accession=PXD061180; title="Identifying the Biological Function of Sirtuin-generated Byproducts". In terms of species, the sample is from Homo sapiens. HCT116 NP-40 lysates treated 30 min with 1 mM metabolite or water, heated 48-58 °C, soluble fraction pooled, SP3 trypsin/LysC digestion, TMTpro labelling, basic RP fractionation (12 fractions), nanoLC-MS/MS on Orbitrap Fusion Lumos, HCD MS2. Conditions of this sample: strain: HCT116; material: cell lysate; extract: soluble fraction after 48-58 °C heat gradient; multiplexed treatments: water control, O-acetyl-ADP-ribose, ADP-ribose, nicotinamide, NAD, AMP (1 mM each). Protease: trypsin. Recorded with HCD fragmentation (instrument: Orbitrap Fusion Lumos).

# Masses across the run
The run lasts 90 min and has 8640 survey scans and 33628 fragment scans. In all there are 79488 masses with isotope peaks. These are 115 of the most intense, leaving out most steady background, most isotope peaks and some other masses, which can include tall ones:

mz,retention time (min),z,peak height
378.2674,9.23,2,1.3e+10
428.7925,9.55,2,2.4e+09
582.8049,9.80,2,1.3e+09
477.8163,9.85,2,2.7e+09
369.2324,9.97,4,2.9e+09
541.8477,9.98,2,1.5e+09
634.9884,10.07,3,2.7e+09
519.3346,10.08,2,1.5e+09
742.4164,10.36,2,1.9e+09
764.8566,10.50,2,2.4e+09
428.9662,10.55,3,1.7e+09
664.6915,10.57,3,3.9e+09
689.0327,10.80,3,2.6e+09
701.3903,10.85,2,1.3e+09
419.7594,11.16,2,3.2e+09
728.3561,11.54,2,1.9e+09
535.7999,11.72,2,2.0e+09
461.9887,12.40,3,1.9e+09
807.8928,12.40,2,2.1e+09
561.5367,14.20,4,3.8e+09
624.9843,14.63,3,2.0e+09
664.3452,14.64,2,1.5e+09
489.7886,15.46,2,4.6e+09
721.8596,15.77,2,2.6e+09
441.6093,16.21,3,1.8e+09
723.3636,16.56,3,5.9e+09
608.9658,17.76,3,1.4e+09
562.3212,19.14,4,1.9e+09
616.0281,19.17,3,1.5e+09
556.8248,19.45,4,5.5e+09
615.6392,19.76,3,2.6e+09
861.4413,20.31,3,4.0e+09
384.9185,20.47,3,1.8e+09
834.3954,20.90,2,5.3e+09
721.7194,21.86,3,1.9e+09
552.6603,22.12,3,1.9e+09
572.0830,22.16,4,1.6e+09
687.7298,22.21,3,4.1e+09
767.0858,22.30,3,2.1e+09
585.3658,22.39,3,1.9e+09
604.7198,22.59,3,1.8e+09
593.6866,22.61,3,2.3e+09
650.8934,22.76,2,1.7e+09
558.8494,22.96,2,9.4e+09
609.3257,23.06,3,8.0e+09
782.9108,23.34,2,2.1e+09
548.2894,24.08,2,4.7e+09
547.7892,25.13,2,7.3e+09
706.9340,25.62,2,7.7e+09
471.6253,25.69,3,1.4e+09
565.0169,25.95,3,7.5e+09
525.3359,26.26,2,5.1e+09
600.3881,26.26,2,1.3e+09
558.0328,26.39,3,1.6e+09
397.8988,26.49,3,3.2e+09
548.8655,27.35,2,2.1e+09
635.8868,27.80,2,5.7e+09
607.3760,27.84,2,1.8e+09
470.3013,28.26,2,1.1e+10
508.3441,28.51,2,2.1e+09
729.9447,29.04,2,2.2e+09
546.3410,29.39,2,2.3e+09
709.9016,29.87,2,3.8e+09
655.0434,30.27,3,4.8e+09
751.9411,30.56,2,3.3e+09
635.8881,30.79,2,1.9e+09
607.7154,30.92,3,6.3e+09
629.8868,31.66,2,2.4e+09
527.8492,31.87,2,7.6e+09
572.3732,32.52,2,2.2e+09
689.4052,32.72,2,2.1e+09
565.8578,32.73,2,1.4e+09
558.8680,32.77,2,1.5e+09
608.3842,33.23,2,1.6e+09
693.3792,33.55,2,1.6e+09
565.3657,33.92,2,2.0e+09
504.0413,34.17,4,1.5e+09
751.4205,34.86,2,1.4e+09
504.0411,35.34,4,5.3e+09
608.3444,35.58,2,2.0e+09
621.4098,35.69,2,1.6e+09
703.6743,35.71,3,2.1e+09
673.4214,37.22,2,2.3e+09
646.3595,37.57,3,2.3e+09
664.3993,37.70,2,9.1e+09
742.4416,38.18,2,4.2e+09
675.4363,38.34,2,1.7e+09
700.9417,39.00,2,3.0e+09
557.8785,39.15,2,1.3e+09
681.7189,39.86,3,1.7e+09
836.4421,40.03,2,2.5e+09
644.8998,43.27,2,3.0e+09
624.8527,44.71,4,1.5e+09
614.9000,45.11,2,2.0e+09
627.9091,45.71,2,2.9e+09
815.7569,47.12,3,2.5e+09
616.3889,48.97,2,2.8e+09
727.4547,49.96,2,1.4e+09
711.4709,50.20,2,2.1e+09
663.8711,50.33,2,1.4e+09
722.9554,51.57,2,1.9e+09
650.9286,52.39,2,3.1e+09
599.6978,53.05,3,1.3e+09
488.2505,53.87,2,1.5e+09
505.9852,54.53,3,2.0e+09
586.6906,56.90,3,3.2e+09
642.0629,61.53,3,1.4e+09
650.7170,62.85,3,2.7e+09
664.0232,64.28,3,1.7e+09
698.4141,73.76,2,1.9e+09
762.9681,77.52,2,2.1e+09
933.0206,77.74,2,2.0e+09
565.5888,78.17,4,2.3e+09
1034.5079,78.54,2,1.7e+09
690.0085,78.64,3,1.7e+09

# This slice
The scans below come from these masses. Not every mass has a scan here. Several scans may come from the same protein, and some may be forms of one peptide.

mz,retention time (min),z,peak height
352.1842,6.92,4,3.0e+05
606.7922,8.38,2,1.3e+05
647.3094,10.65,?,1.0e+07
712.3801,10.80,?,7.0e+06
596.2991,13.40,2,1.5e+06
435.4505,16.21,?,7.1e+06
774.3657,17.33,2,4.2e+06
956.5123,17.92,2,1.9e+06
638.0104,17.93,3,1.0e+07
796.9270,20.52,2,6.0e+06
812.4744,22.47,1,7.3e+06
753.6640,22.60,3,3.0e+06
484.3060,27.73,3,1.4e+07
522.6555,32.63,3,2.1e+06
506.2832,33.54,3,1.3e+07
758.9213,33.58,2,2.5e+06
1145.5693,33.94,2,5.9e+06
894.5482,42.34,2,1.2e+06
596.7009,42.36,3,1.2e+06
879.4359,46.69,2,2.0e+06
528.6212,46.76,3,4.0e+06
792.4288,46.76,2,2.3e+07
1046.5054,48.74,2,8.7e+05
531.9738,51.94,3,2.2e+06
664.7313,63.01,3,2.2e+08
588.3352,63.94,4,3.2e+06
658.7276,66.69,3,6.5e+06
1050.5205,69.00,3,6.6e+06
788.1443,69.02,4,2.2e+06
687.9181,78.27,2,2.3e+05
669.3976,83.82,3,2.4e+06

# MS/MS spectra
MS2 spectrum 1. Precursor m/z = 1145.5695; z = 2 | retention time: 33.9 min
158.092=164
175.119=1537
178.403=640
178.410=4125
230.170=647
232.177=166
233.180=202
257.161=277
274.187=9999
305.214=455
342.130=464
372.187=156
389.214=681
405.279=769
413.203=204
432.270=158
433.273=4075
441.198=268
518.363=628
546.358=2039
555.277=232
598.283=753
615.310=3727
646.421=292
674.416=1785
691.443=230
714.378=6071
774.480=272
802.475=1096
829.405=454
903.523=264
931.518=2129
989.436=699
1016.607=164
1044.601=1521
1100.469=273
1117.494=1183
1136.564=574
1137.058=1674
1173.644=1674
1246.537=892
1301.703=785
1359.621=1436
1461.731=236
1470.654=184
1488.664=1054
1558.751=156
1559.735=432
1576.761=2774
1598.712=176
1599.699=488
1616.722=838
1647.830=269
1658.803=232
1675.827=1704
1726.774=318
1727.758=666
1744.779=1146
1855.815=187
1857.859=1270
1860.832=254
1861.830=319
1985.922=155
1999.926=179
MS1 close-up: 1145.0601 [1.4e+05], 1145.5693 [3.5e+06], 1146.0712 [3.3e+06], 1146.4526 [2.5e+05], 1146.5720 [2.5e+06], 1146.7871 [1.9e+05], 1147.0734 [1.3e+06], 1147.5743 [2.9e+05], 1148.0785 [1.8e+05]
What each peak is:
175.119 y1 +R
274.187 y2 +V
389.214 y3 +D
615.310 y5 +PE
714.378 y6 +V
829.405 y7 +D
989.436 y8 +C[Carbamidomethyl]
1117.494 y9 +Q
1246.537 y10 +E
1359.621 y11 +L
1488.664 y12 +E
1616.722 y13 +Q
1744.779 y14 +Q
1857.859 y15 +I
433.273 b1 +[TMTpro]-Q
546.358 b2 +I
674.416 b3 +Q
802.475 b4 +Q
931.518 b5 +E
1044.601 b6 +L
1173.644 b7 +E
1301.703 b8 +Q
1461.731 b9 +C[Carbamidomethyl]
1576.761 b10 +D
1675.827 b11 +V
158.092 y1-NH3
257.161 y2-NH3
372.187 y3-NH3
598.283 y5-NH3
1100.469 y9-NH3
1470.654 y12-H2O
1598.712 y13-H2O
1599.699 y13-NH3
1726.774 y14-H2O
1727.758 y14-NH3
1558.751 b10-H2O
1559.735 b10-NH3
1658.803 b11-NH3
1999.926 b14-NH3
405.279 a1
518.363 a2
646.421 a3
774.480 a4
903.523 a5
1016.607 a6
1647.830 a11
1136.564 p-H2O(2+)
1137.058 p-NH3(2+)
342.130 int(PED)
441.198 int(DVPE)
305.214 whole tag
Leading candidate: [TMTpro]-QIQQELEQC[Carbamidomethyl]DVPEDVR [99%]

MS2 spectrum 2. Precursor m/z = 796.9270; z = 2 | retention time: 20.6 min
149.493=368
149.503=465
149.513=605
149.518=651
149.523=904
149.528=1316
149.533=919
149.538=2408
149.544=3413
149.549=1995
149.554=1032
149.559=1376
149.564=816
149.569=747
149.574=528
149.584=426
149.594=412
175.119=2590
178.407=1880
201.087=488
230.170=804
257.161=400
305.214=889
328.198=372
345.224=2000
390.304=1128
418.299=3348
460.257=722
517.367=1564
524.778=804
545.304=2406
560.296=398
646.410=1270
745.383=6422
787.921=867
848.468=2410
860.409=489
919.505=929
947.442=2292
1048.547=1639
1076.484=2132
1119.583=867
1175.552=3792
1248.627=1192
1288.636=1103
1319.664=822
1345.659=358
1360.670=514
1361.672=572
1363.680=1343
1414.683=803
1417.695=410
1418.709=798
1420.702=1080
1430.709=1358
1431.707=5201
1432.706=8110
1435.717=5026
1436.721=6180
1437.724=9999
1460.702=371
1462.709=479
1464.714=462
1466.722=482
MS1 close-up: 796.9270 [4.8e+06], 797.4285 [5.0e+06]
What each peak is:
175.119 y1 +R
345.224 y3 +AV
545.304 y5 +AE
745.383 y7 +AE
860.409 y8 +D
947.442 y9 +S
1076.484 y10 +E
1175.552 y11 +V
418.299 b1 +[TMTpro]-L
517.367 b2 +V
646.410 b3 +E
848.468 b5 +SD
919.505 b6 +A
1048.547 b7 +E
1119.583 b8 +A
1248.627 b9 +E
1319.664 b10 +A
257.161 y2-NH3
328.198 y3-NH3
390.304 a1
787.921 p-H2O(2+)
305.214 whole tag
Leading candidate: [TMTpro]-LVESDAEAEAVR [99%]

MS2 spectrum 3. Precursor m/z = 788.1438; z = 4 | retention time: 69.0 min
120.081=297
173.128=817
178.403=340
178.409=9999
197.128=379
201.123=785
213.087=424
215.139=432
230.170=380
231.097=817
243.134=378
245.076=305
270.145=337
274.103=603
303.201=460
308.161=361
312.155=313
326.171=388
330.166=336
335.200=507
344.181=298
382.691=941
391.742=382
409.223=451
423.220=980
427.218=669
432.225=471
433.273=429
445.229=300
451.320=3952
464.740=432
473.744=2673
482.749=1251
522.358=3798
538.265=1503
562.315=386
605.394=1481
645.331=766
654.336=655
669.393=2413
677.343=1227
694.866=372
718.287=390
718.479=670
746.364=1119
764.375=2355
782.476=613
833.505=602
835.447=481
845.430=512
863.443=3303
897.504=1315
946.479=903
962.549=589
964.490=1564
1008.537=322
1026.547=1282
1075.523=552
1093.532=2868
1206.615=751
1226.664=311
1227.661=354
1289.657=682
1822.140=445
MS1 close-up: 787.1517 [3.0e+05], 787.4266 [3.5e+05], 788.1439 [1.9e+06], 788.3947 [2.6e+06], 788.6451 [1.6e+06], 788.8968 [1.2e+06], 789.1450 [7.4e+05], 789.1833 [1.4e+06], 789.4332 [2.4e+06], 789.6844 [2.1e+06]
What each peak is:
451.320 y1 +K[TMTpro]
522.358 y2 +A
669.393 y3 +M[Oxidation]
335.200 y3(2+)
782.476 y4 +L
391.742 y4(2+)
897.504 y5 +D
1026.547 y6 +E
1226.664 y8 +SL
433.273 b1 +[TMTpro]-Q
562.315 b2 +E
677.343 b3 +D
764.375 b4 +S
863.443 b5 +V
964.490 b6 +T
1093.532 b7 +E
1206.615 b8 +L
605.394 y3-CH4SO
303.201 y3-CH4SO(2+)
718.479 y4-CH4SO
833.505 y5-CH4SO
962.549 y6-CH4SO
1008.537 y6-H2O
746.364 b4-H2O
845.430 b5-H2O
946.479 b6-H2O
1075.523 b7-H2O
1289.657 b9-H2O
835.447 a5
173.128 int(VT-CO)
197.128 int(LT-H2O)
201.123 int(VT)
213.087 int(TE-H2O)
215.139 int(LT)
231.097 int(TE)
243.134 int(EL)
245.076 int(ED)
274.103 int(SGE)
312.155 int(VTE-H2O)
326.171 int(TEL-H2O)
330.166 int(VTE)
344.181 int(TEL)
445.229 int(TELT)
1227.661 y8 13C
Leading candidate: [TMTpro]-QEDSVTELTVEDSGESLEDLM[Oxidation]AK[TMTpro] [99%]

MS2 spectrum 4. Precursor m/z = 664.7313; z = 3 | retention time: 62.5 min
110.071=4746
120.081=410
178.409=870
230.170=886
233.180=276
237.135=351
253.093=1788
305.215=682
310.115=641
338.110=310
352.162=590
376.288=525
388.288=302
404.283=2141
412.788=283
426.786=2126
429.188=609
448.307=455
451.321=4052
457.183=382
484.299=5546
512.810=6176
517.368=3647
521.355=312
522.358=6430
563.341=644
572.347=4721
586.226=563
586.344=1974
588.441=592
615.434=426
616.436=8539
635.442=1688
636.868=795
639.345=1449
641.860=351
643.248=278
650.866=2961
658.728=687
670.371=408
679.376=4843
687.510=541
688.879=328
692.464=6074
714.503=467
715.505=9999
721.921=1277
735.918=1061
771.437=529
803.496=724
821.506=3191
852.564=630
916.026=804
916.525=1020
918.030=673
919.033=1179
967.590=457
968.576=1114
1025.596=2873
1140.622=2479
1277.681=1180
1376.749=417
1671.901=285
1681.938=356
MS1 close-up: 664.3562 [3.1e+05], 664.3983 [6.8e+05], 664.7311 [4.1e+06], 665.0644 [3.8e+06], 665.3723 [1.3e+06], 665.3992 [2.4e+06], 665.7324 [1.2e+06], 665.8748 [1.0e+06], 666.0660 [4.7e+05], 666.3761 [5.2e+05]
What each peak is:
451.321 y1 +K[TMTpro]
522.358 y2 +A
635.442 y3 +L
692.464 y4 +G
821.506 y5 +E
968.576 y6 +F
1025.596 y7 +G
1140.622 y8 +D
1277.681 y9 +H
639.345 y9(2+)
1376.749 y10 +V
688.879 y10(2+)
404.283 b1 +[TMTpro]-V
517.368 b2 +L
616.436 b3 +V
715.505 b4 +V
852.564 b5 +H
426.786 b5(2+)
967.590 b6 +D
484.299 b6(2+)
512.810 b7(2+) +G
586.344 b8(2+) +F
650.866 b9(2+) +E
679.376 b10(2+) +G
735.918 b11(2+) +L
771.437 b12(2+) +A
803.496 y5-H2O
641.860 b9-H2O(2+)
670.371 b10-H2O(2+)
376.288 a1
588.441 a3
687.510 a4
658.728 p-H2O(3+)
237.135 int(VH)
253.093 int(HD)
310.115 int(HDG)
352.162 int(VHD)
457.183 int(HDGF)
110.071 immonium H
120.081 immonium F
305.215 whole tag
Leading candidate: [TMTpro]-VLVVHDGFEGLAK[TMTpro] [99%]

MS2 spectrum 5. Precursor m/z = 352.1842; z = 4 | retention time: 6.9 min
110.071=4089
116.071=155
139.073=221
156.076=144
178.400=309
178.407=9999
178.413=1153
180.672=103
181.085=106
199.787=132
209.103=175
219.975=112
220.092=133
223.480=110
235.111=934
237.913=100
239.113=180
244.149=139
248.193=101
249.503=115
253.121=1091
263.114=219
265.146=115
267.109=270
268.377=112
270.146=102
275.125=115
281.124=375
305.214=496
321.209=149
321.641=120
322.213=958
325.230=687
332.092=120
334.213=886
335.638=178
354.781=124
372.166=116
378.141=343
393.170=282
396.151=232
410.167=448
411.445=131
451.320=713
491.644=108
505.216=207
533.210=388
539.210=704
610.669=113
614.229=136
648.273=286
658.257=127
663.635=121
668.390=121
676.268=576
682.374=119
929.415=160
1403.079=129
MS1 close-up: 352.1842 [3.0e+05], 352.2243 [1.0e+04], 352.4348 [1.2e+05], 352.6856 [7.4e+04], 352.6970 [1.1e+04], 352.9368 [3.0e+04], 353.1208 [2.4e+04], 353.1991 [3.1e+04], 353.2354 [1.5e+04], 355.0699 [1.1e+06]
What each peak is:
451.320 y1 +K[TMTpro]
281.124 b2 +[Acetyl]-TH
410.167 b3 +E
539.210 b4 +E
676.268 b5 +H
263.114 b2-H2O
658.257 b5-H2O
116.071 a1
648.273 a5
378.141 int(HEE-H2O)
396.151 int(HEE)
533.210 int(HEEH)
110.071 immonium H
305.214 whole tag
Leading candidate: [Acetyl]-THEEHHAAK[TMTpro] [75%]; another sequence or form [25%]

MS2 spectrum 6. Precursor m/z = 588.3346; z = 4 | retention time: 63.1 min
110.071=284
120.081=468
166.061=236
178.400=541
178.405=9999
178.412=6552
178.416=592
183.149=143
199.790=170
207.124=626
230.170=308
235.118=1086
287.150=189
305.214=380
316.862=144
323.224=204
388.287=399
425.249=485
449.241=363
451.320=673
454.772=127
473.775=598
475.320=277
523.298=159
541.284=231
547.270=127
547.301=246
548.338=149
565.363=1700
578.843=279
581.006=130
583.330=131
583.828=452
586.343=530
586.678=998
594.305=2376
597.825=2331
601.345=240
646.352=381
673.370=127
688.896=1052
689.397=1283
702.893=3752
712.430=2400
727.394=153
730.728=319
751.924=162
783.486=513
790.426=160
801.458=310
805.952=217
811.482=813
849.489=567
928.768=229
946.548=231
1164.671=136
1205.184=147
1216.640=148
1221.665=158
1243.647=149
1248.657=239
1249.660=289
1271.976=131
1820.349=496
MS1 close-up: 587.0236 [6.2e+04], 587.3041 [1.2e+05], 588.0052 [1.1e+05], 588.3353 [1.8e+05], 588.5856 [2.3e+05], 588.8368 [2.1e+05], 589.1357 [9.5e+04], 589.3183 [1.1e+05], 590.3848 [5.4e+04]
What each peak is:
451.320 y1 +K[TMTpro]
565.363 y2 +N
712.430 y3 +F
849.489 y4 +H
425.249 y4(2+)
946.548 y5 +P
473.775 y5(2+)
578.843 y7(2+) +PL
586.343 y12(3+)
594.305 b3 +[TMTpro]-SSD
449.241 b5(2+) +FR
541.284 b7(2+) +PS
597.825 b8(2+) +L
646.352 b9(2+) +P
702.893 b10(2+) +L
548.338 y2-NH3
583.828 p-H2O(4+)
110.071 immonium H
120.081 immonium F
305.214 whole tag
586.678 y12(3+) 13C
Leading candidate: [TMTpro]-SSDFRPSLPLPHFNK[TMTpro] [99%]

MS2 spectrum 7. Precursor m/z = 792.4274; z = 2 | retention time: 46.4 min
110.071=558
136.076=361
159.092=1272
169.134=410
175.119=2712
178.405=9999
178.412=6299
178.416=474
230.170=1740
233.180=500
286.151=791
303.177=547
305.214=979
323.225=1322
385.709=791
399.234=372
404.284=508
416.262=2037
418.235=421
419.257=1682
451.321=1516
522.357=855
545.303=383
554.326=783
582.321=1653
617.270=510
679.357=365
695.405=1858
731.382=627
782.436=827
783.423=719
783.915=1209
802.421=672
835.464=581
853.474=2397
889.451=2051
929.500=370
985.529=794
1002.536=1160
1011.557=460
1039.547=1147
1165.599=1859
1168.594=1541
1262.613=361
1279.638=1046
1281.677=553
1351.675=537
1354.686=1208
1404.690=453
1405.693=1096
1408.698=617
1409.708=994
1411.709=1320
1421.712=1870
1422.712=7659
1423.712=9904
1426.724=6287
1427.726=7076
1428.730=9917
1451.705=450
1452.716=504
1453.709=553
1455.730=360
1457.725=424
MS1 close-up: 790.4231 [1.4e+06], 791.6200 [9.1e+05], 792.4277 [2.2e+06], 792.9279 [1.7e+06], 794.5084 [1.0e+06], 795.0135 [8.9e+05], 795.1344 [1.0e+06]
What each peak is:
175.119 y1 +R
303.177 y2 +Q
416.262 y3 +L
545.303 y4 +E
731.382 y5 +W
802.421 y6 +A
889.451 y7 +S
1002.536 y8 +I
1165.599 y9 +Y
419.257 b1 +[TMTpro]-N
582.321 b2 +Y
695.405 b3 +I
782.436 b4 +S
853.474 b5 +A
1039.547 b6 +W
1168.594 b7 +E
1281.677 b8 +L
286.151 y2-NH3
399.234 y3-NH3
835.464 b5-H2O
554.326 a2
1011.557 a6
783.423 p-H2O(2+)
783.915 p-NH3(2+)
136.076 immonium Y
159.092 immonium W
305.214 whole tag
Leading candidate: [TMTpro]-NYISAWELQR [99%]

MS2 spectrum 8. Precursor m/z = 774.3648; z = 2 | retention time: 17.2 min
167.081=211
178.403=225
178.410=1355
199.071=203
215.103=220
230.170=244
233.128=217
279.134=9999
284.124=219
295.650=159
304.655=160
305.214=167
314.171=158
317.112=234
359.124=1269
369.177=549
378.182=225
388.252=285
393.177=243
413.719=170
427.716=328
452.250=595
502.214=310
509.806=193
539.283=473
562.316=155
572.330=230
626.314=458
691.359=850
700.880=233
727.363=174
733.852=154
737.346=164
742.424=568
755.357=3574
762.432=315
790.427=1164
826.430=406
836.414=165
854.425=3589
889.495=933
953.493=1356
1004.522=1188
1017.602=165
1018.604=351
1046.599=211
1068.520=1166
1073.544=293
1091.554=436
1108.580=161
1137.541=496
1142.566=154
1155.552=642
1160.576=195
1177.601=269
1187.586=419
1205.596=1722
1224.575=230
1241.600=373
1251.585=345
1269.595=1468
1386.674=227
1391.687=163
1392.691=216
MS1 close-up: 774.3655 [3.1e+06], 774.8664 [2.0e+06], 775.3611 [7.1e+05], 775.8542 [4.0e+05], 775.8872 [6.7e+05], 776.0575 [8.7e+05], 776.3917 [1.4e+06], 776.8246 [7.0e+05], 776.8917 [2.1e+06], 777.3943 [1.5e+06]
What each peak is:
279.134 y2 +PY
393.177 y3 +N
452.250 b1 +[TMTpro]-M[Oxidation]
539.283 b2 +S
626.314 b3 +S
755.357 b4 +E
854.425 b5 +V
953.493 b6 +V
1068.520 b7 +D
1155.552 b8 +S
1269.595 b9 +N
562.316 b3-CH4SO
691.359 b4-CH4SO
737.346 b4-H2O
790.427 b5-CH4SO
836.414 b5-H2O
889.495 b6-CH4SO
1004.522 b7-CH4SO
1091.554 b8-CH4SO
1137.541 b8-H2O
1205.596 b9-CH4SO
1251.585 b9-H2O
727.363 a4
826.430 a5
1241.600 a9
215.103 int(VD)
314.171 int(VVD)
305.214 whole tag
Leading candidate: [TMTpro]-M[Oxidation]SSEVVDSNPY [99%]

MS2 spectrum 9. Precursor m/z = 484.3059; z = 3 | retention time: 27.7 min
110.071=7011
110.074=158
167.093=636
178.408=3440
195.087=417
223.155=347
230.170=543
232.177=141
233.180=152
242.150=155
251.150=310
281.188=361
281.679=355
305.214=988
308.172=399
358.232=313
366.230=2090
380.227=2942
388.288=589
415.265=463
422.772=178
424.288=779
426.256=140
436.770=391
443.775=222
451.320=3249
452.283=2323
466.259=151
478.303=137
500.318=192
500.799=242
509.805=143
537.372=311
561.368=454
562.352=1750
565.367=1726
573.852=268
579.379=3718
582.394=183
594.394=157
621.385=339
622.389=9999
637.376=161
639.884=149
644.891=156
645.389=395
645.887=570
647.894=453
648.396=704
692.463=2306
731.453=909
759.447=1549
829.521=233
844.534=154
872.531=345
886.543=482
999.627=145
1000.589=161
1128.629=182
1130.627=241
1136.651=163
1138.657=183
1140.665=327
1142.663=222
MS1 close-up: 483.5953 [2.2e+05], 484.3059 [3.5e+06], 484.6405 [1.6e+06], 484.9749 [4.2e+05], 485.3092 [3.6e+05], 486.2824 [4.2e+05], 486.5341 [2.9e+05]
What each peak is:
451.320 y1 +K[TMTpro]
579.379 y2 +Q
692.463 y3 +L
829.521 y4 +H
415.265 y4(2+)
622.389 b3 +[TMTpro]-GFL
759.447 b4 +H
380.227 b4(2+)
872.531 b5 +L
436.770 b5(2+)
1000.589 b6 +Q
500.799 b6(2+)
561.368 y2-H2O
562.352 y2-NH3
281.679 y2-NH3(2+)
594.394 a3
731.453 a4
844.534 a5
478.303 p-H2O(3+)
223.155 int(LH-CO)
242.150 int(LQ)
251.150 int(LH)
110.071 immonium H
305.214 whole tag
Leading candidate: [TMTpro]-GFLHLQK[TMTpro] [55%]; another sequence or form [45%]

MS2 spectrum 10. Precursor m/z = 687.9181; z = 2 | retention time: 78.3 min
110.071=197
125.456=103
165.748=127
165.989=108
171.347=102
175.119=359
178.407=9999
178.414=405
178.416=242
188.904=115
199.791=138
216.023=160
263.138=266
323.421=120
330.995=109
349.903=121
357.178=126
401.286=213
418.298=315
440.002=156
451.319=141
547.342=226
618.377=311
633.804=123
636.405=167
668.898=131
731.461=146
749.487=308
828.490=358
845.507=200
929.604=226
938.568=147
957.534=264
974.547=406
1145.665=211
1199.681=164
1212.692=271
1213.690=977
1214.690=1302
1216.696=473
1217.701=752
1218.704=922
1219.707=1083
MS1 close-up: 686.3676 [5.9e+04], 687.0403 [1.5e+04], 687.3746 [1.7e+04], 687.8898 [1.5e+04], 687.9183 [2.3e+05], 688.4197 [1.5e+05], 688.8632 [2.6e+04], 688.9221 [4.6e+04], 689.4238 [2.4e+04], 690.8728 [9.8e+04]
What each peak is:
175.119 y1 +R
401.286 y3 +LI
828.490 y7
957.534 y8 +E
418.298 b1 +[TMTpro]-L
547.342 b2 +E
618.377 b3 +A
731.461 b4 +I
845.507 b5 +N
974.547 b6 +E
Leading candidate: [TMTpro]-LEAINELIR [90%]

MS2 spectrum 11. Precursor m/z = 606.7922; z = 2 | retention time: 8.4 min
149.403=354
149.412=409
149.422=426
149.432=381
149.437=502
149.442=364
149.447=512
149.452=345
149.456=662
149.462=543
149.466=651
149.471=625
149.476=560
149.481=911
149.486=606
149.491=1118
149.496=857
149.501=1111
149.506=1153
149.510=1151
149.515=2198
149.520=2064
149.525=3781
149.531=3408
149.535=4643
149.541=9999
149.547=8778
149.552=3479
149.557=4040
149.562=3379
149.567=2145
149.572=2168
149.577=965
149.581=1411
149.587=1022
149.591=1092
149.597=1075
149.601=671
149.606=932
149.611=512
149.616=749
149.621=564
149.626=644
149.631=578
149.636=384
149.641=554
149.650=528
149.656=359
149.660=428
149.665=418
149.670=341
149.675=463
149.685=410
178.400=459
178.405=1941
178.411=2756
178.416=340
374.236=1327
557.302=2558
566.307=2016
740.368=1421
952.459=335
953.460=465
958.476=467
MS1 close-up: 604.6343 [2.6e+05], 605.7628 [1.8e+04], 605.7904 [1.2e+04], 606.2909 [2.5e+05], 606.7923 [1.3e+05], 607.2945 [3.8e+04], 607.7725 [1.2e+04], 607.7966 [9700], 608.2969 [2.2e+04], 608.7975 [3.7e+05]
What each peak is: no assignments
Leading candidate: none found

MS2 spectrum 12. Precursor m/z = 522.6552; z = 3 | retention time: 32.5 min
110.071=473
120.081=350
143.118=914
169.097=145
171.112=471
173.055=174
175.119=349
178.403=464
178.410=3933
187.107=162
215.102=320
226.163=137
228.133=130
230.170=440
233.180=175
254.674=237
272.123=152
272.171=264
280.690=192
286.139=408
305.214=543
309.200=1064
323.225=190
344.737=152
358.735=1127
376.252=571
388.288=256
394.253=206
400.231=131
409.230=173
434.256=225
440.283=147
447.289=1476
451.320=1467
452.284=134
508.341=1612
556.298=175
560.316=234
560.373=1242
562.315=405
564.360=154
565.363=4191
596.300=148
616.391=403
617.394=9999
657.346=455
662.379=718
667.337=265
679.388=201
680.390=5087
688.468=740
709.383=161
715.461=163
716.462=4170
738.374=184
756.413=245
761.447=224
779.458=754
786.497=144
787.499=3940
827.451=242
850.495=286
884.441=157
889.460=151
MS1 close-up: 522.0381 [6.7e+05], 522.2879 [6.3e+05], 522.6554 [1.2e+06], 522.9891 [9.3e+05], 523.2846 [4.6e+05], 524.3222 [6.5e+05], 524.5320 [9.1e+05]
What each peak is:
451.320 y1 +K[TMTpro]
226.163 y1(2+)
508.341 y2 +G
254.674 y2(2+)
565.363 y3 +G
680.390 y4 +D
779.458 y5 +V
850.495 y6 +A
376.252 b1 +[TMTpro]-A
447.289 b2 +A
560.373 b3 +L
617.394 b4 +G
716.462 b5 +V
787.499 b6 +A
662.379 y4-H2O
761.447 y5-H2O
688.468 a5
143.118 int(LG-CO)
171.112 int(LG)
173.055 int(DG)
187.107 int(VD-CO)
215.102 int(VD)
228.133 int(GVA)
272.123 int(VDG)
286.139 int(AVD)
305.214 whole tag
Leading candidate: [TMTpro]-AALGVAVDGGK[TMTpro] [99%]

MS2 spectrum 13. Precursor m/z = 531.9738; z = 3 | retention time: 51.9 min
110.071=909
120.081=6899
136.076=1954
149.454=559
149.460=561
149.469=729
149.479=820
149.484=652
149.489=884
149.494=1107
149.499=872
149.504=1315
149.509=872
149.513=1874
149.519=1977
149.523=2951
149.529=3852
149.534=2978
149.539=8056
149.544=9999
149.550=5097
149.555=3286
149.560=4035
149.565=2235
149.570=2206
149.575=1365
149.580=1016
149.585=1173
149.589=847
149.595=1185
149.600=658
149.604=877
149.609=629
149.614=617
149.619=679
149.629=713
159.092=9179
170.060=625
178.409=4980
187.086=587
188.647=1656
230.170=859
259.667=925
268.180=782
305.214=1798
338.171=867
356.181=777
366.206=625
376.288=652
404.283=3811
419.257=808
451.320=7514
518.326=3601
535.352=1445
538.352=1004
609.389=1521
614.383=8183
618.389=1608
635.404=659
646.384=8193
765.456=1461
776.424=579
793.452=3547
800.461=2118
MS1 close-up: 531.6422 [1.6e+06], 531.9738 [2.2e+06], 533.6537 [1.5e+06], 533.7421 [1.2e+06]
What each peak is:
451.320 y1 +K[TMTpro]
614.383 y2 +Y
800.461 y3 +W
404.283 b1 +[TMTpro]-V
518.326 b2 +N
646.384 b3 +Q
793.452 b4 +F
776.424 b4-NH3
376.288 a1
618.389 a3
765.456 a4
120.081 immonium F
136.076 immonium Y
159.092 immonium W
305.214 whole tag
Leading candidate: [TMTpro]-VNQFWYK[TMTpro] isolated at M+1 [99%]

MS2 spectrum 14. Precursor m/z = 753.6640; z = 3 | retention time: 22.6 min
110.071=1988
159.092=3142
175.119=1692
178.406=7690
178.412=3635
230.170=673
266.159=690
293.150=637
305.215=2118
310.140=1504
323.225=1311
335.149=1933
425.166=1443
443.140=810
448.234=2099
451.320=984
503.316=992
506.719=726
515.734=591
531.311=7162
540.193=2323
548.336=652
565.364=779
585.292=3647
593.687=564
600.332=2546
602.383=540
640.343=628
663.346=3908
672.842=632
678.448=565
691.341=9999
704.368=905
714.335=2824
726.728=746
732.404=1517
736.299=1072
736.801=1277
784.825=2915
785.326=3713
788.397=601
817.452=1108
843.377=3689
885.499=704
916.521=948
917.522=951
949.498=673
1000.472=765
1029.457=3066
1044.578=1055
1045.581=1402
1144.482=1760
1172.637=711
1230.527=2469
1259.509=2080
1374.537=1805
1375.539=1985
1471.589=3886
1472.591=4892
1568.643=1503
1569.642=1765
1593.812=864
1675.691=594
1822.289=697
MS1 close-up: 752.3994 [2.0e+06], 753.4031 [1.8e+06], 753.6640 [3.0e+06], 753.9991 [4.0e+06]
What each peak is:
175.119 y1 +R
335.149 y2 +C[Carbamidomethyl]
448.234 y3 +L
585.292 y4 +H
293.150 y4(2+)
714.335 y5 +E
843.377 y6 +E
1029.457 y7 +W
1144.482 y8 +D
1259.509 y9 +D
1374.537 y10 +D
1471.589 y11 +P
736.299 y11(2+)
1568.643 y12 +P
784.825 y12(2+)
531.311 b2 +[TMTpro]-PE
691.341 b3 +C[Carbamidomethyl]
788.397 b4 +P
1000.472 b6 +PD
1230.527 b8 +DD
506.719 y7-NH3(2+)
503.316 a2
663.346 a3
310.140 int(PPD)
425.166 int(PPDD)
443.140 int(PDDD)
540.193 int(PPDDD)
110.071 immonium H
159.092 immonium W
305.215 whole tag
736.801 y11(2+) 13C
785.326 y12(2+) 13C
1375.539 y10 13C
1472.591 y11 13C
1569.642 y12 13C
Leading candidate: [TMTpro]-PEC[Carbamidomethyl]PPDDDWEEHLC[Carbamidomethyl]R [99%]

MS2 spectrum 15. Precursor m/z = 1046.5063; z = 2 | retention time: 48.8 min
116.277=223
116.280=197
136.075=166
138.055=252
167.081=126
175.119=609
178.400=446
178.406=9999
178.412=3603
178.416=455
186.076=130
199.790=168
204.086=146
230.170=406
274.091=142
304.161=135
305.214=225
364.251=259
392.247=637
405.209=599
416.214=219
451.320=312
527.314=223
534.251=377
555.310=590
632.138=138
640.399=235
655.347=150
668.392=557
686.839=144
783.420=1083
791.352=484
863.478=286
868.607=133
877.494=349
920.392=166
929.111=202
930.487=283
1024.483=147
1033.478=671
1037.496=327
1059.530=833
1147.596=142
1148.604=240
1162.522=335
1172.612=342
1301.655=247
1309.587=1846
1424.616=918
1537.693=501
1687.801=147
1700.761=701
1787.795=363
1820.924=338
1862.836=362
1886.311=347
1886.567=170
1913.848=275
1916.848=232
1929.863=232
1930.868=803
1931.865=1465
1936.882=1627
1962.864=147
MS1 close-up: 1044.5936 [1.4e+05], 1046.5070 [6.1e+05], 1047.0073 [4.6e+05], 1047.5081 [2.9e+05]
What each peak is:
175.119 y1 +R
304.161 y2 +E
405.209 y3 +T
534.251 y4 +E
791.352 y6 +QE
920.392 y7 +E
1033.478 y8 +I
1162.522 y9 +E
1309.587 y10 +F
1424.616 y11 +D
1537.693 y12 +I
1700.761 y13 +Y
392.247 b1 +[TMTpro]-S
555.310 b2 +Y
668.392 b3 +I
783.420 b4 +D
930.487 b5 +F
1059.530 b6 +E
1172.612 b7 +I
1301.655 b8 +E
1687.801 b11 +QEE
364.251 a1
527.314 a2
640.399 a3
1037.496 p-H2O(2+)
136.075 immonium Y
305.214 whole tag
Leading candidate: [TMTpro]-SYIDFEIEQEETER [99%]

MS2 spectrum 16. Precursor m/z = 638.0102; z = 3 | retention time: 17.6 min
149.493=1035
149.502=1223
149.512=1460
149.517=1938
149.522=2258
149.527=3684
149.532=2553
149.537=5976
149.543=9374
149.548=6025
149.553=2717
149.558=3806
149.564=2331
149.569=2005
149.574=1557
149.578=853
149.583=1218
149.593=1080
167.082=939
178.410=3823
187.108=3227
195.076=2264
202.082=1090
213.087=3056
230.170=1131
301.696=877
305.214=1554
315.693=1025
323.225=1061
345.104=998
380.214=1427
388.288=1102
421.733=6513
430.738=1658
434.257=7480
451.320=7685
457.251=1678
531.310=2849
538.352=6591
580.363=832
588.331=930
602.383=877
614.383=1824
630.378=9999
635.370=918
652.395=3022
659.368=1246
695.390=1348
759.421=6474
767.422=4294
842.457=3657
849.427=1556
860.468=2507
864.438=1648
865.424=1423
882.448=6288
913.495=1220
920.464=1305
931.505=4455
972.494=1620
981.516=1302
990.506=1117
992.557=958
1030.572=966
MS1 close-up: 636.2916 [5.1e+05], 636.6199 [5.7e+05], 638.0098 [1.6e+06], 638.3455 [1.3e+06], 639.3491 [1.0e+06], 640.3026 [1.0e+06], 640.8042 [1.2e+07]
What each peak is:
451.320 y1 +K[TMTpro]
538.352 y2 +S
652.395 y3 +N
767.422 y4 +N[Deamidated]
882.448 y5 +D
981.516 y6 +V
434.257 b1 +[TMTpro]-E
531.310 b2 +P
630.378 b3 +V
759.421 b4 +E
860.468 b5 +T
931.505 b6 +A
1030.572 b7 +V
635.370 y3-NH3
864.438 y5-H2O
865.424 y5-NH3
842.457 b5-H2O
913.495 b6-H2O
602.383 a3
202.082 int(NS)
345.104 int(DN[Deamidated]N)
305.214 whole tag
Leading candidate: [TMTpro]-EPVETAVDN[Deamidated]NSK[TMTpro] [95%]; [TMTpro]-EPVETAVDNN[Deamidated]SK[TMTpro] [5%]
The fragments leave the site open.

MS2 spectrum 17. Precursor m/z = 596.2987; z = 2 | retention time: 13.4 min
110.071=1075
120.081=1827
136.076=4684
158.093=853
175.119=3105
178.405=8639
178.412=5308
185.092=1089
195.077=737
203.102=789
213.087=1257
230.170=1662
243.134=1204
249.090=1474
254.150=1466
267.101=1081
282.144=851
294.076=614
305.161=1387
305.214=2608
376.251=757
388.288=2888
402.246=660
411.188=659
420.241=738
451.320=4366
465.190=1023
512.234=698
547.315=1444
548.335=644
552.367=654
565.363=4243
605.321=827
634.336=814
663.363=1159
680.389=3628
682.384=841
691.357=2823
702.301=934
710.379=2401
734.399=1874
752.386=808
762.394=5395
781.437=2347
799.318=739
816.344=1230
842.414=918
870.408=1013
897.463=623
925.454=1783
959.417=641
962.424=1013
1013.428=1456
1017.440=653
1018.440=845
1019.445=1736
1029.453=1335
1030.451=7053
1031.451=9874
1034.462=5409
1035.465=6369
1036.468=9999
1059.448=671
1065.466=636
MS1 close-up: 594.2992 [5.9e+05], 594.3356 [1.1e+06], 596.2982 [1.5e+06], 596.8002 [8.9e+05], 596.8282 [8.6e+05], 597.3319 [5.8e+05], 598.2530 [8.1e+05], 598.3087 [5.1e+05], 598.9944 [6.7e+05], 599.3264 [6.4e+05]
What each peak is:
175.119 y1 +R
702.301 y5
816.344 y6 +N
376.251 b1 +[TMTpro]-A
547.315 b3 +NG
710.379 b4 +Y
870.408 b5 +C[Carbamidomethyl]
158.093 y1-NH3
305.161 y2-NH3
465.190 y3-NH3
799.318 y6-NH3
682.384 a4
842.414 a5
120.081 immonium F
136.076 immonium Y
305.214 whole tag
Leading candidate: [TMTpro]-ANGYC[Carbamidomethyl]FR [99%]

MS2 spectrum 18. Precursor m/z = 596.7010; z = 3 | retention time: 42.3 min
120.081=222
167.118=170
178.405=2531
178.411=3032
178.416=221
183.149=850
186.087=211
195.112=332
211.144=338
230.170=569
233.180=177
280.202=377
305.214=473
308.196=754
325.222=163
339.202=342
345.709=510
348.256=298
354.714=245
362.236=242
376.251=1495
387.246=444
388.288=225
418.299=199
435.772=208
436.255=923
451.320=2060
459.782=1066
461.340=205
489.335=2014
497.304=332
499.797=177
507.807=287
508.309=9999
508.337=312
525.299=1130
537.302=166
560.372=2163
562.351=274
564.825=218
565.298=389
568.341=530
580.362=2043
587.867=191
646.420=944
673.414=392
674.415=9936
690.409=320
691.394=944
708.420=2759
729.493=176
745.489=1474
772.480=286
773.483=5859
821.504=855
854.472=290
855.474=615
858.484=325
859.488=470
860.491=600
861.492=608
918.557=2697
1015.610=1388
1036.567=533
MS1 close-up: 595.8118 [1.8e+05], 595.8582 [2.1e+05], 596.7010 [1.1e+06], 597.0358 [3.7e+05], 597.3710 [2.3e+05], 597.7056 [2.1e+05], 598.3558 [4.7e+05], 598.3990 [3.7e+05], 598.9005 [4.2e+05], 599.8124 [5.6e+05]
What each peak is:
451.320 y1 +K[TMTpro]
580.362 y2 +E
708.420 y3 +Q
354.714 y3(2+)
821.504 y4 +I
918.557 y5 +P
459.782 y5(2+)
1015.610 y6 +P
508.309 y6(2+)
376.251 b1 +[TMTpro]-A
489.335 b2 +I
560.372 b3 +A
674.415 b4 +N
773.483 b5 +V
562.351 y2-H2O
690.409 y3-H2O
691.394 y3-NH3
345.709 y3-H2O(2+)
499.797 y6-NH3(2+)
348.256 a1
461.340 a2
646.420 a4
745.489 a5
167.118 int(PP-CO)
183.149 int(PI-CO)
186.087 int(AN)
195.112 int(PP)
211.144 int(PI)
308.196 int(PPI)
339.202 int(PIQ)
436.255 int(PPIQ)
565.298 int(PPIQE)
305.214 whole tag
Leading candidate: [TMTpro]-AIANVPPIQEK[TMTpro] [99%]

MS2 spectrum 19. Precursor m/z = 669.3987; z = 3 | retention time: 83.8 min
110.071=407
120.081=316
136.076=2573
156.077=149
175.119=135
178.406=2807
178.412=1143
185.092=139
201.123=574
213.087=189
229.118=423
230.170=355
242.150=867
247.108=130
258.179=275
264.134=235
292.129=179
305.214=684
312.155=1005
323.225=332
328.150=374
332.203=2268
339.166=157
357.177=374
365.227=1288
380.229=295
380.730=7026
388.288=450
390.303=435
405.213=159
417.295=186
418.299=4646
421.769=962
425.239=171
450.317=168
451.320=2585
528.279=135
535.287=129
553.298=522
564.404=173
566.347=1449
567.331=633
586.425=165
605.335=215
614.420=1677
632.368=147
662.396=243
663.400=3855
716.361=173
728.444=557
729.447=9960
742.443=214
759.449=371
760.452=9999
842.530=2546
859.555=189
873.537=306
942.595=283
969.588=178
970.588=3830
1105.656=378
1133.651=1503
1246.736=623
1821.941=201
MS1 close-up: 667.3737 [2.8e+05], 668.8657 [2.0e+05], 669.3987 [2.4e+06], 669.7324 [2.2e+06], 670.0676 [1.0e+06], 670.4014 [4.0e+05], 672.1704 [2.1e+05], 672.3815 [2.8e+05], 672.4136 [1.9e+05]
What each peak is:
451.320 y1 +K[TMTpro]
566.347 y2 +D
663.400 y3 +P
332.203 y3(2+)
760.452 y4 +P
380.730 y4(2+)
873.537 y5 +L
418.299 b1 +[TMTpro]-L
614.420 b3 +PV
729.447 b4 +D
842.530 b5 +L
970.588 b6 +Q
1133.651 b7 +Y
1246.736 b8 +L
742.443 y4-H2O
390.303 a1
586.425 a3
942.595 a6
1105.656 a7
185.092 int(PD-CO)
201.123 int(DL-CO)
213.087 int(PD)
229.118 int(DL)
242.150 int(LQ)
264.134 int(QY-CO)
292.129 int(QY)
312.155 int(PVD)
357.177 int(DLQ)
405.213 int(LQY)
425.239 int(PVDL)
553.298 int(PVDLQ)
716.361 int(PVDLQY)
136.076 immonium Y
305.214 whole tag
Leading candidate: [TMTpro]-LPVDLQYLPPDK[TMTpro] [99%]

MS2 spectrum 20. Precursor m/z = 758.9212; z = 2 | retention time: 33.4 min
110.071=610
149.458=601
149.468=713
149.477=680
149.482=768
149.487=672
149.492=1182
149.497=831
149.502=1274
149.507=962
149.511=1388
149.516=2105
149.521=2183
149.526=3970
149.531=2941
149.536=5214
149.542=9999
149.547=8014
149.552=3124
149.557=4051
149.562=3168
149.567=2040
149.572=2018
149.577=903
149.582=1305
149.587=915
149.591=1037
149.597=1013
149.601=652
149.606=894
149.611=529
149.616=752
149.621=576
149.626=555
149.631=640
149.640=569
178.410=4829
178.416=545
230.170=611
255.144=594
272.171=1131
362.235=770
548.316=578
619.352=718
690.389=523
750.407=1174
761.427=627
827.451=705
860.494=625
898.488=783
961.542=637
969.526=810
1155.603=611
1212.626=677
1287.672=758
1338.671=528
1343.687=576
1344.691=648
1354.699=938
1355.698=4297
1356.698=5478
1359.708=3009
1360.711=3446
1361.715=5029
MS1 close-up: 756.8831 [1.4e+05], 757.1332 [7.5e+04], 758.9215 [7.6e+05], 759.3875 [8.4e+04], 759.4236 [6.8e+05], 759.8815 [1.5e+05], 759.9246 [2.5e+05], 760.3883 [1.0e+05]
What each peak is:
272.171 y2 +PR
827.451 y7
898.488 y8 +A
969.526 y9 +A
1155.603 y10 +W
362.235 b1 +[TMTpro]-G
548.316 b2 +W
619.352 b3 +A
690.389 b4 +A
761.427 b5 +A
860.494 b6 +V
961.542 b7 +T
255.144 y2-NH3
750.407 p-NH3(2+)
110.071 immonium H
Leading candidate: [TMTpro]-GWAAAVTFHPR [90%]

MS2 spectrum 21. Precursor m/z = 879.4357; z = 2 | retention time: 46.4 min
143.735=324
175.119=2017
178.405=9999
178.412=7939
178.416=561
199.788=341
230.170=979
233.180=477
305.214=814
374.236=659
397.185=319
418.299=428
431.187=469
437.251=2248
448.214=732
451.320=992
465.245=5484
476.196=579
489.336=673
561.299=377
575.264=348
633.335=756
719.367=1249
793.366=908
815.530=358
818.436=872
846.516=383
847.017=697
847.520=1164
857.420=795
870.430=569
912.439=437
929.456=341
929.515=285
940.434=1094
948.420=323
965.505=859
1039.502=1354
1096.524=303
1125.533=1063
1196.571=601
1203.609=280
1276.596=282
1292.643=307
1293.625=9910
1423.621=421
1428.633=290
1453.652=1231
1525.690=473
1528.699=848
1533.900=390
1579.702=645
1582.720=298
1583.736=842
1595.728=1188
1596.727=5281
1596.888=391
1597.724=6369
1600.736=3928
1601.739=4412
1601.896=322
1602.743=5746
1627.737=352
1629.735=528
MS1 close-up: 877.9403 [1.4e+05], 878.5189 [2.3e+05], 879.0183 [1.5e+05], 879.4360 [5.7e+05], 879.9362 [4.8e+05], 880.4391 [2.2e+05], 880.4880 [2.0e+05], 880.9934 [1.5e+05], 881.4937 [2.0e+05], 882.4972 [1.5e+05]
What each peak is:
175.119 y1 +R
448.214 y4 +TGD
561.299 y5 +I
719.367 y7 +GT
818.436 y8 +V
965.505 y9 +F
1125.533 y10 +C[Carbamidomethyl]
1196.571 y11 +A
1293.625 y12 +P
465.245 b1 +[TMTpro]-C[Carbamidomethyl]
633.335 b3 +PA
793.366 b4 +C[Carbamidomethyl]
940.434 b5 +F
1039.502 b6 +V
1096.524 b7 +G
431.187 y4-NH3
1276.596 y12-NH3
1292.643 b9-H2O
437.251 a1
912.439 a5
870.430 p-H2O(2+)
476.196 int(PAC[Carbamidomethyl]F)
575.264 int(PAC[Carbamidomethyl]FV)
305.214 whole tag
Leading candidate: [TMTpro]-C[Carbamidomethyl]PAC[Carbamidomethyl]FVGTITGDR [99%]

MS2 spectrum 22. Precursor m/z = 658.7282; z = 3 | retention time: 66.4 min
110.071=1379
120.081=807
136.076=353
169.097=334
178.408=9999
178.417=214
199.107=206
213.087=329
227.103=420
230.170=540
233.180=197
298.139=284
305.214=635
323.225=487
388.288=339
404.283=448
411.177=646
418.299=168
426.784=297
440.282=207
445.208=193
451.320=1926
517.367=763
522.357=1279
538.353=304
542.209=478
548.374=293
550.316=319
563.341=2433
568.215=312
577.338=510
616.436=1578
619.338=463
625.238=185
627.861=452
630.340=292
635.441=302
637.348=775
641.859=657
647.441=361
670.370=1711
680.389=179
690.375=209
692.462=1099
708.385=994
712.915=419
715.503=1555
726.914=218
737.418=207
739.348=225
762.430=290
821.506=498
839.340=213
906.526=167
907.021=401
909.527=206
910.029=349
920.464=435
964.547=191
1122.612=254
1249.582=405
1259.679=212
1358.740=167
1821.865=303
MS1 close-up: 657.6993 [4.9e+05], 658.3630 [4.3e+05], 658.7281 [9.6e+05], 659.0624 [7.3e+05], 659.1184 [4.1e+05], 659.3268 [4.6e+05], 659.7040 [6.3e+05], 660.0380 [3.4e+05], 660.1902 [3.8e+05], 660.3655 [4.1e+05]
Compared with scan 4, the neutral mass is about 18.01 Da lighter. Recurring here: that scan's b3, b4, b5(2+), y1, y2, y3, y4 and y5. Moved by the same mass, divided by the ion's charge: that scan's b8(2+) to 577.338, b9(2+) to 641.859, b10(2+) to 670.370, b11(2+) to 726.914, b12(2+) to 762.430.
What each peak is:
451.320 y1 +K[TMTpro]
522.357 y2 +A
635.441 y3 +L
692.462 y4 +G
821.506 y5 +E
1122.612 y8 +D[Dehydrated]GF
1259.679 y9 +H
630.340 y9(2+)
1358.740 y10 +V
404.283 b1 +[TMTpro]-V
517.367 b2 +L
616.436 b3 +V
715.503 b4 +V
426.784 b5(2+) +H
577.338 b8(2+) +D[Dehydrated]GF
641.859 b9(2+) +E
670.370 b10(2+) +G
726.914 b11(2+) +L
762.430 b12(2+) +A
110.071 immonium H
120.081 immonium F
305.214 whole tag
Leading candidate: [TMTpro]-VLVVHD[Dehydrated]GFEGLAK[TMTpro] [85%]; another sequence or form [15%]

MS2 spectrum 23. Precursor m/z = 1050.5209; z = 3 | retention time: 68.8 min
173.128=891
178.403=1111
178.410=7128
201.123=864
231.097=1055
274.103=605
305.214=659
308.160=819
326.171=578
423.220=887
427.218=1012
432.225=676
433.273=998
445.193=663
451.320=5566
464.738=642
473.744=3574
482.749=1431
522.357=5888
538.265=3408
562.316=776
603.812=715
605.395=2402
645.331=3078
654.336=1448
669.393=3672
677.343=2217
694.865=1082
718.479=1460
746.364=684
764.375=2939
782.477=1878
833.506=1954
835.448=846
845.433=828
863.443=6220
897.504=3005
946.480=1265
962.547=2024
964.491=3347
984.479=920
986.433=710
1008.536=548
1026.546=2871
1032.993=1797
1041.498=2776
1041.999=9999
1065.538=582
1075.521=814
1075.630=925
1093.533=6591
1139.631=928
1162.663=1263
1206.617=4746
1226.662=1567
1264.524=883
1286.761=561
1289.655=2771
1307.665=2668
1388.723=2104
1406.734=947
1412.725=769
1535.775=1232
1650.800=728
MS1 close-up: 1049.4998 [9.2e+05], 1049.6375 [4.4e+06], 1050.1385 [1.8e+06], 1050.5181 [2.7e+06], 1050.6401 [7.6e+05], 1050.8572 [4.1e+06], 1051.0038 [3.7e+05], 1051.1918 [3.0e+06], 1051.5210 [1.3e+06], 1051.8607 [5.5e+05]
Same neutral mass as scan 3, at another charge and at about the same time. Recurring here: that scan's b8, y1, y2, y3, y4, y5, y6 and y8.
What each peak is:
451.320 y1 +K[TMTpro]
522.357 y2 +A
669.393 y3 +M[Oxidation]
782.477 y4 +L
897.504 y5 +D
1026.546 y6 +E
1139.631 y7 +L
1226.662 y8 +S
1412.725 y10 +GE
433.273 b1 +[TMTpro]-Q
562.316 b2 +E
677.343 b3 +D
764.375 b4 +S
863.443 b5 +V
964.491 b6 +T
1093.533 b7 +E
1206.617 b8 +L
1307.665 b9 +T
1406.734 b10 +V
1535.775 b11 +E
1650.800 b12 +D
605.395 y3-CH4SO
718.479 y4-CH4SO
833.506 y5-CH4SO
962.547 y6-CH4SO
1008.536 y6-H2O
1075.630 y7-CH4SO
1162.663 y8-CH4SO
746.364 b4-H2O
845.433 b5-H2O
946.480 b6-H2O
1075.521 b7-H2O
1289.655 b9-H2O
1388.723 b10-H2O
835.448 a5
1065.538 a7
173.128 int(VT-CO)
201.123 int(VT)
231.097 int(TE)
274.103 int(SGE)
445.193 int(TVED)
305.214 whole tag
Leading candidate: [TMTpro]-QEDSVTELTVEDSGESLEDLM[Oxidation]AK[TMTpro] [99%]

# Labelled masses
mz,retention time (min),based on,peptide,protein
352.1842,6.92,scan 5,[Acetyl]-THEEHHAAK[TMTpro] (uncertain),"PFKM, if the peptide is right"
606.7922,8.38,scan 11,no label,-
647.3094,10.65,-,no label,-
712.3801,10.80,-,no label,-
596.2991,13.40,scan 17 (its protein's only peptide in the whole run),[TMTpro]-ANGYC[Carbamidomethyl]FR,GPN2 (rests on one peptide)
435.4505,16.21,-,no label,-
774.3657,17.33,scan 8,[TMTpro]-M[Oxidation]SSEVVDSNPY,UBA5
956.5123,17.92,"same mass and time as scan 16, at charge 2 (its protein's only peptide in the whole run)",[TMTpro]-EPVETAVDN[Deamidated]NSK[TMTpro] (site uncertain),CIAPIN1 (rests on one peptide)
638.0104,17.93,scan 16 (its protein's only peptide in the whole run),[TMTpro]-EPVETAVDN[Deamidated]NSK[TMTpro] (site uncertain),CIAPIN1 (rests on one peptide)
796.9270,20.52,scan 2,[TMTpro]-LVESDAEAEAVR,CRNKL1
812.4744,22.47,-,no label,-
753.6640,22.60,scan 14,[TMTpro]-PEC[Carbamidomethyl]PPDDDWEEHLC[Carbamidomethyl]R,PFKM
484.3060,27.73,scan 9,[TMTpro]-GFLHLQK[TMTpro] (uncertain),-
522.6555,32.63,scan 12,[TMTpro]-AALGVAVDGGK[TMTpro],PFAS
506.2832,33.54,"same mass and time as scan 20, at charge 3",[TMTpro]-GWAAAVTFHPR,PFAS
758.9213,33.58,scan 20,[TMTpro]-GWAAAVTFHPR,PFAS
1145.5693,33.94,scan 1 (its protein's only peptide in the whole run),[TMTpro]-QIQQELEQC[Carbamidomethyl]DVPEDVR,NOB1 (rests on one peptide)
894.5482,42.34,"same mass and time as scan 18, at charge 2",[TMTpro]-AIANVPPIQEK[TMTpro],CRNKL1
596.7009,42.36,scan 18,[TMTpro]-AIANVPPIQEK[TMTpro],CRNKL1
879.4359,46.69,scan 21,[TMTpro]-C[Carbamidomethyl]PAC[Carbamidomethyl]FVGTITGDR,PFAS
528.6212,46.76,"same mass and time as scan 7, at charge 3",[TMTpro]-NYISAWELQR,WDR18
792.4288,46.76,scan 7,[TMTpro]-NYISAWELQR,WDR18
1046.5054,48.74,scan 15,[TMTpro]-SYIDFEIEQEETER,CRNKL1
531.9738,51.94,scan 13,[TMTpro]-VNQFWYK[TMTpro] isolated at M+1,CRNKL1
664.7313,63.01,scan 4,[TMTpro]-VLVVHDGFEGLAK[TMTpro],PFKM
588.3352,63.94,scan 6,[TMTpro]-SSDFRPSLPLPHFNK[TMTpro],WDR18
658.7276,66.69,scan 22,[TMTpro]-VLVVHD[Dehydrated]GFEGLAK[TMTpro],PFKM
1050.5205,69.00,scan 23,[TMTpro]-QEDSVTELTVEDSGESLEDLM[Oxidation]AK[TMTpro],UBA5
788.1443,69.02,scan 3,[TMTpro]-QEDSVTELTVEDSGESLEDLM[Oxidation]AK[TMTpro],UBA5
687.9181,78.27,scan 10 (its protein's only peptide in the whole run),[TMTpro]-LEAINELIR,XBP1 (rests on one peptide)
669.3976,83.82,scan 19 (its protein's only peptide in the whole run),[TMTpro]-LPVDLQYLPPDK[TMTpro],HGH1 (rests on one peptide)

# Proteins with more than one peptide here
- Scans 2, 13, 15 and 18: 4 peptides of Crooked neck-like protein 1 (CRNKL1, Q9BZJ0). These scans cover residues 309-315, 500-511, 517-527 and 681-694 of its 848 residues.
- Scans 3, 8 and 23: 2 peptides of Ubiquitin-like modifier-activating enzyme 5 (UBA5, Q9GZZ9). These scans cover residues 43-53 and 378-400 of its 404 residues.
- Scans 4, 14 and 22: 2 peptides of ATP-dependent 6-phosphofructokinase, muscle type (PFKM, P08237). These scans cover residues 231-245 and 433-445 of its 780 residues. Scan 5 may belong here too.
- Scans 6 and 7: 2 peptides of WD repeat-containing protein 18 (WDR18, Q9BV38). These scans cover residues 60-69 and 327-341 of its 432 residues.
- Scans 12, 20 and 21: 3 peptides of Phosphoribosylformylglycinamidine synthase (PFAS, O15067). These scans cover residues 584-596, 793-803 and 1128-1138 of its 1338 residues.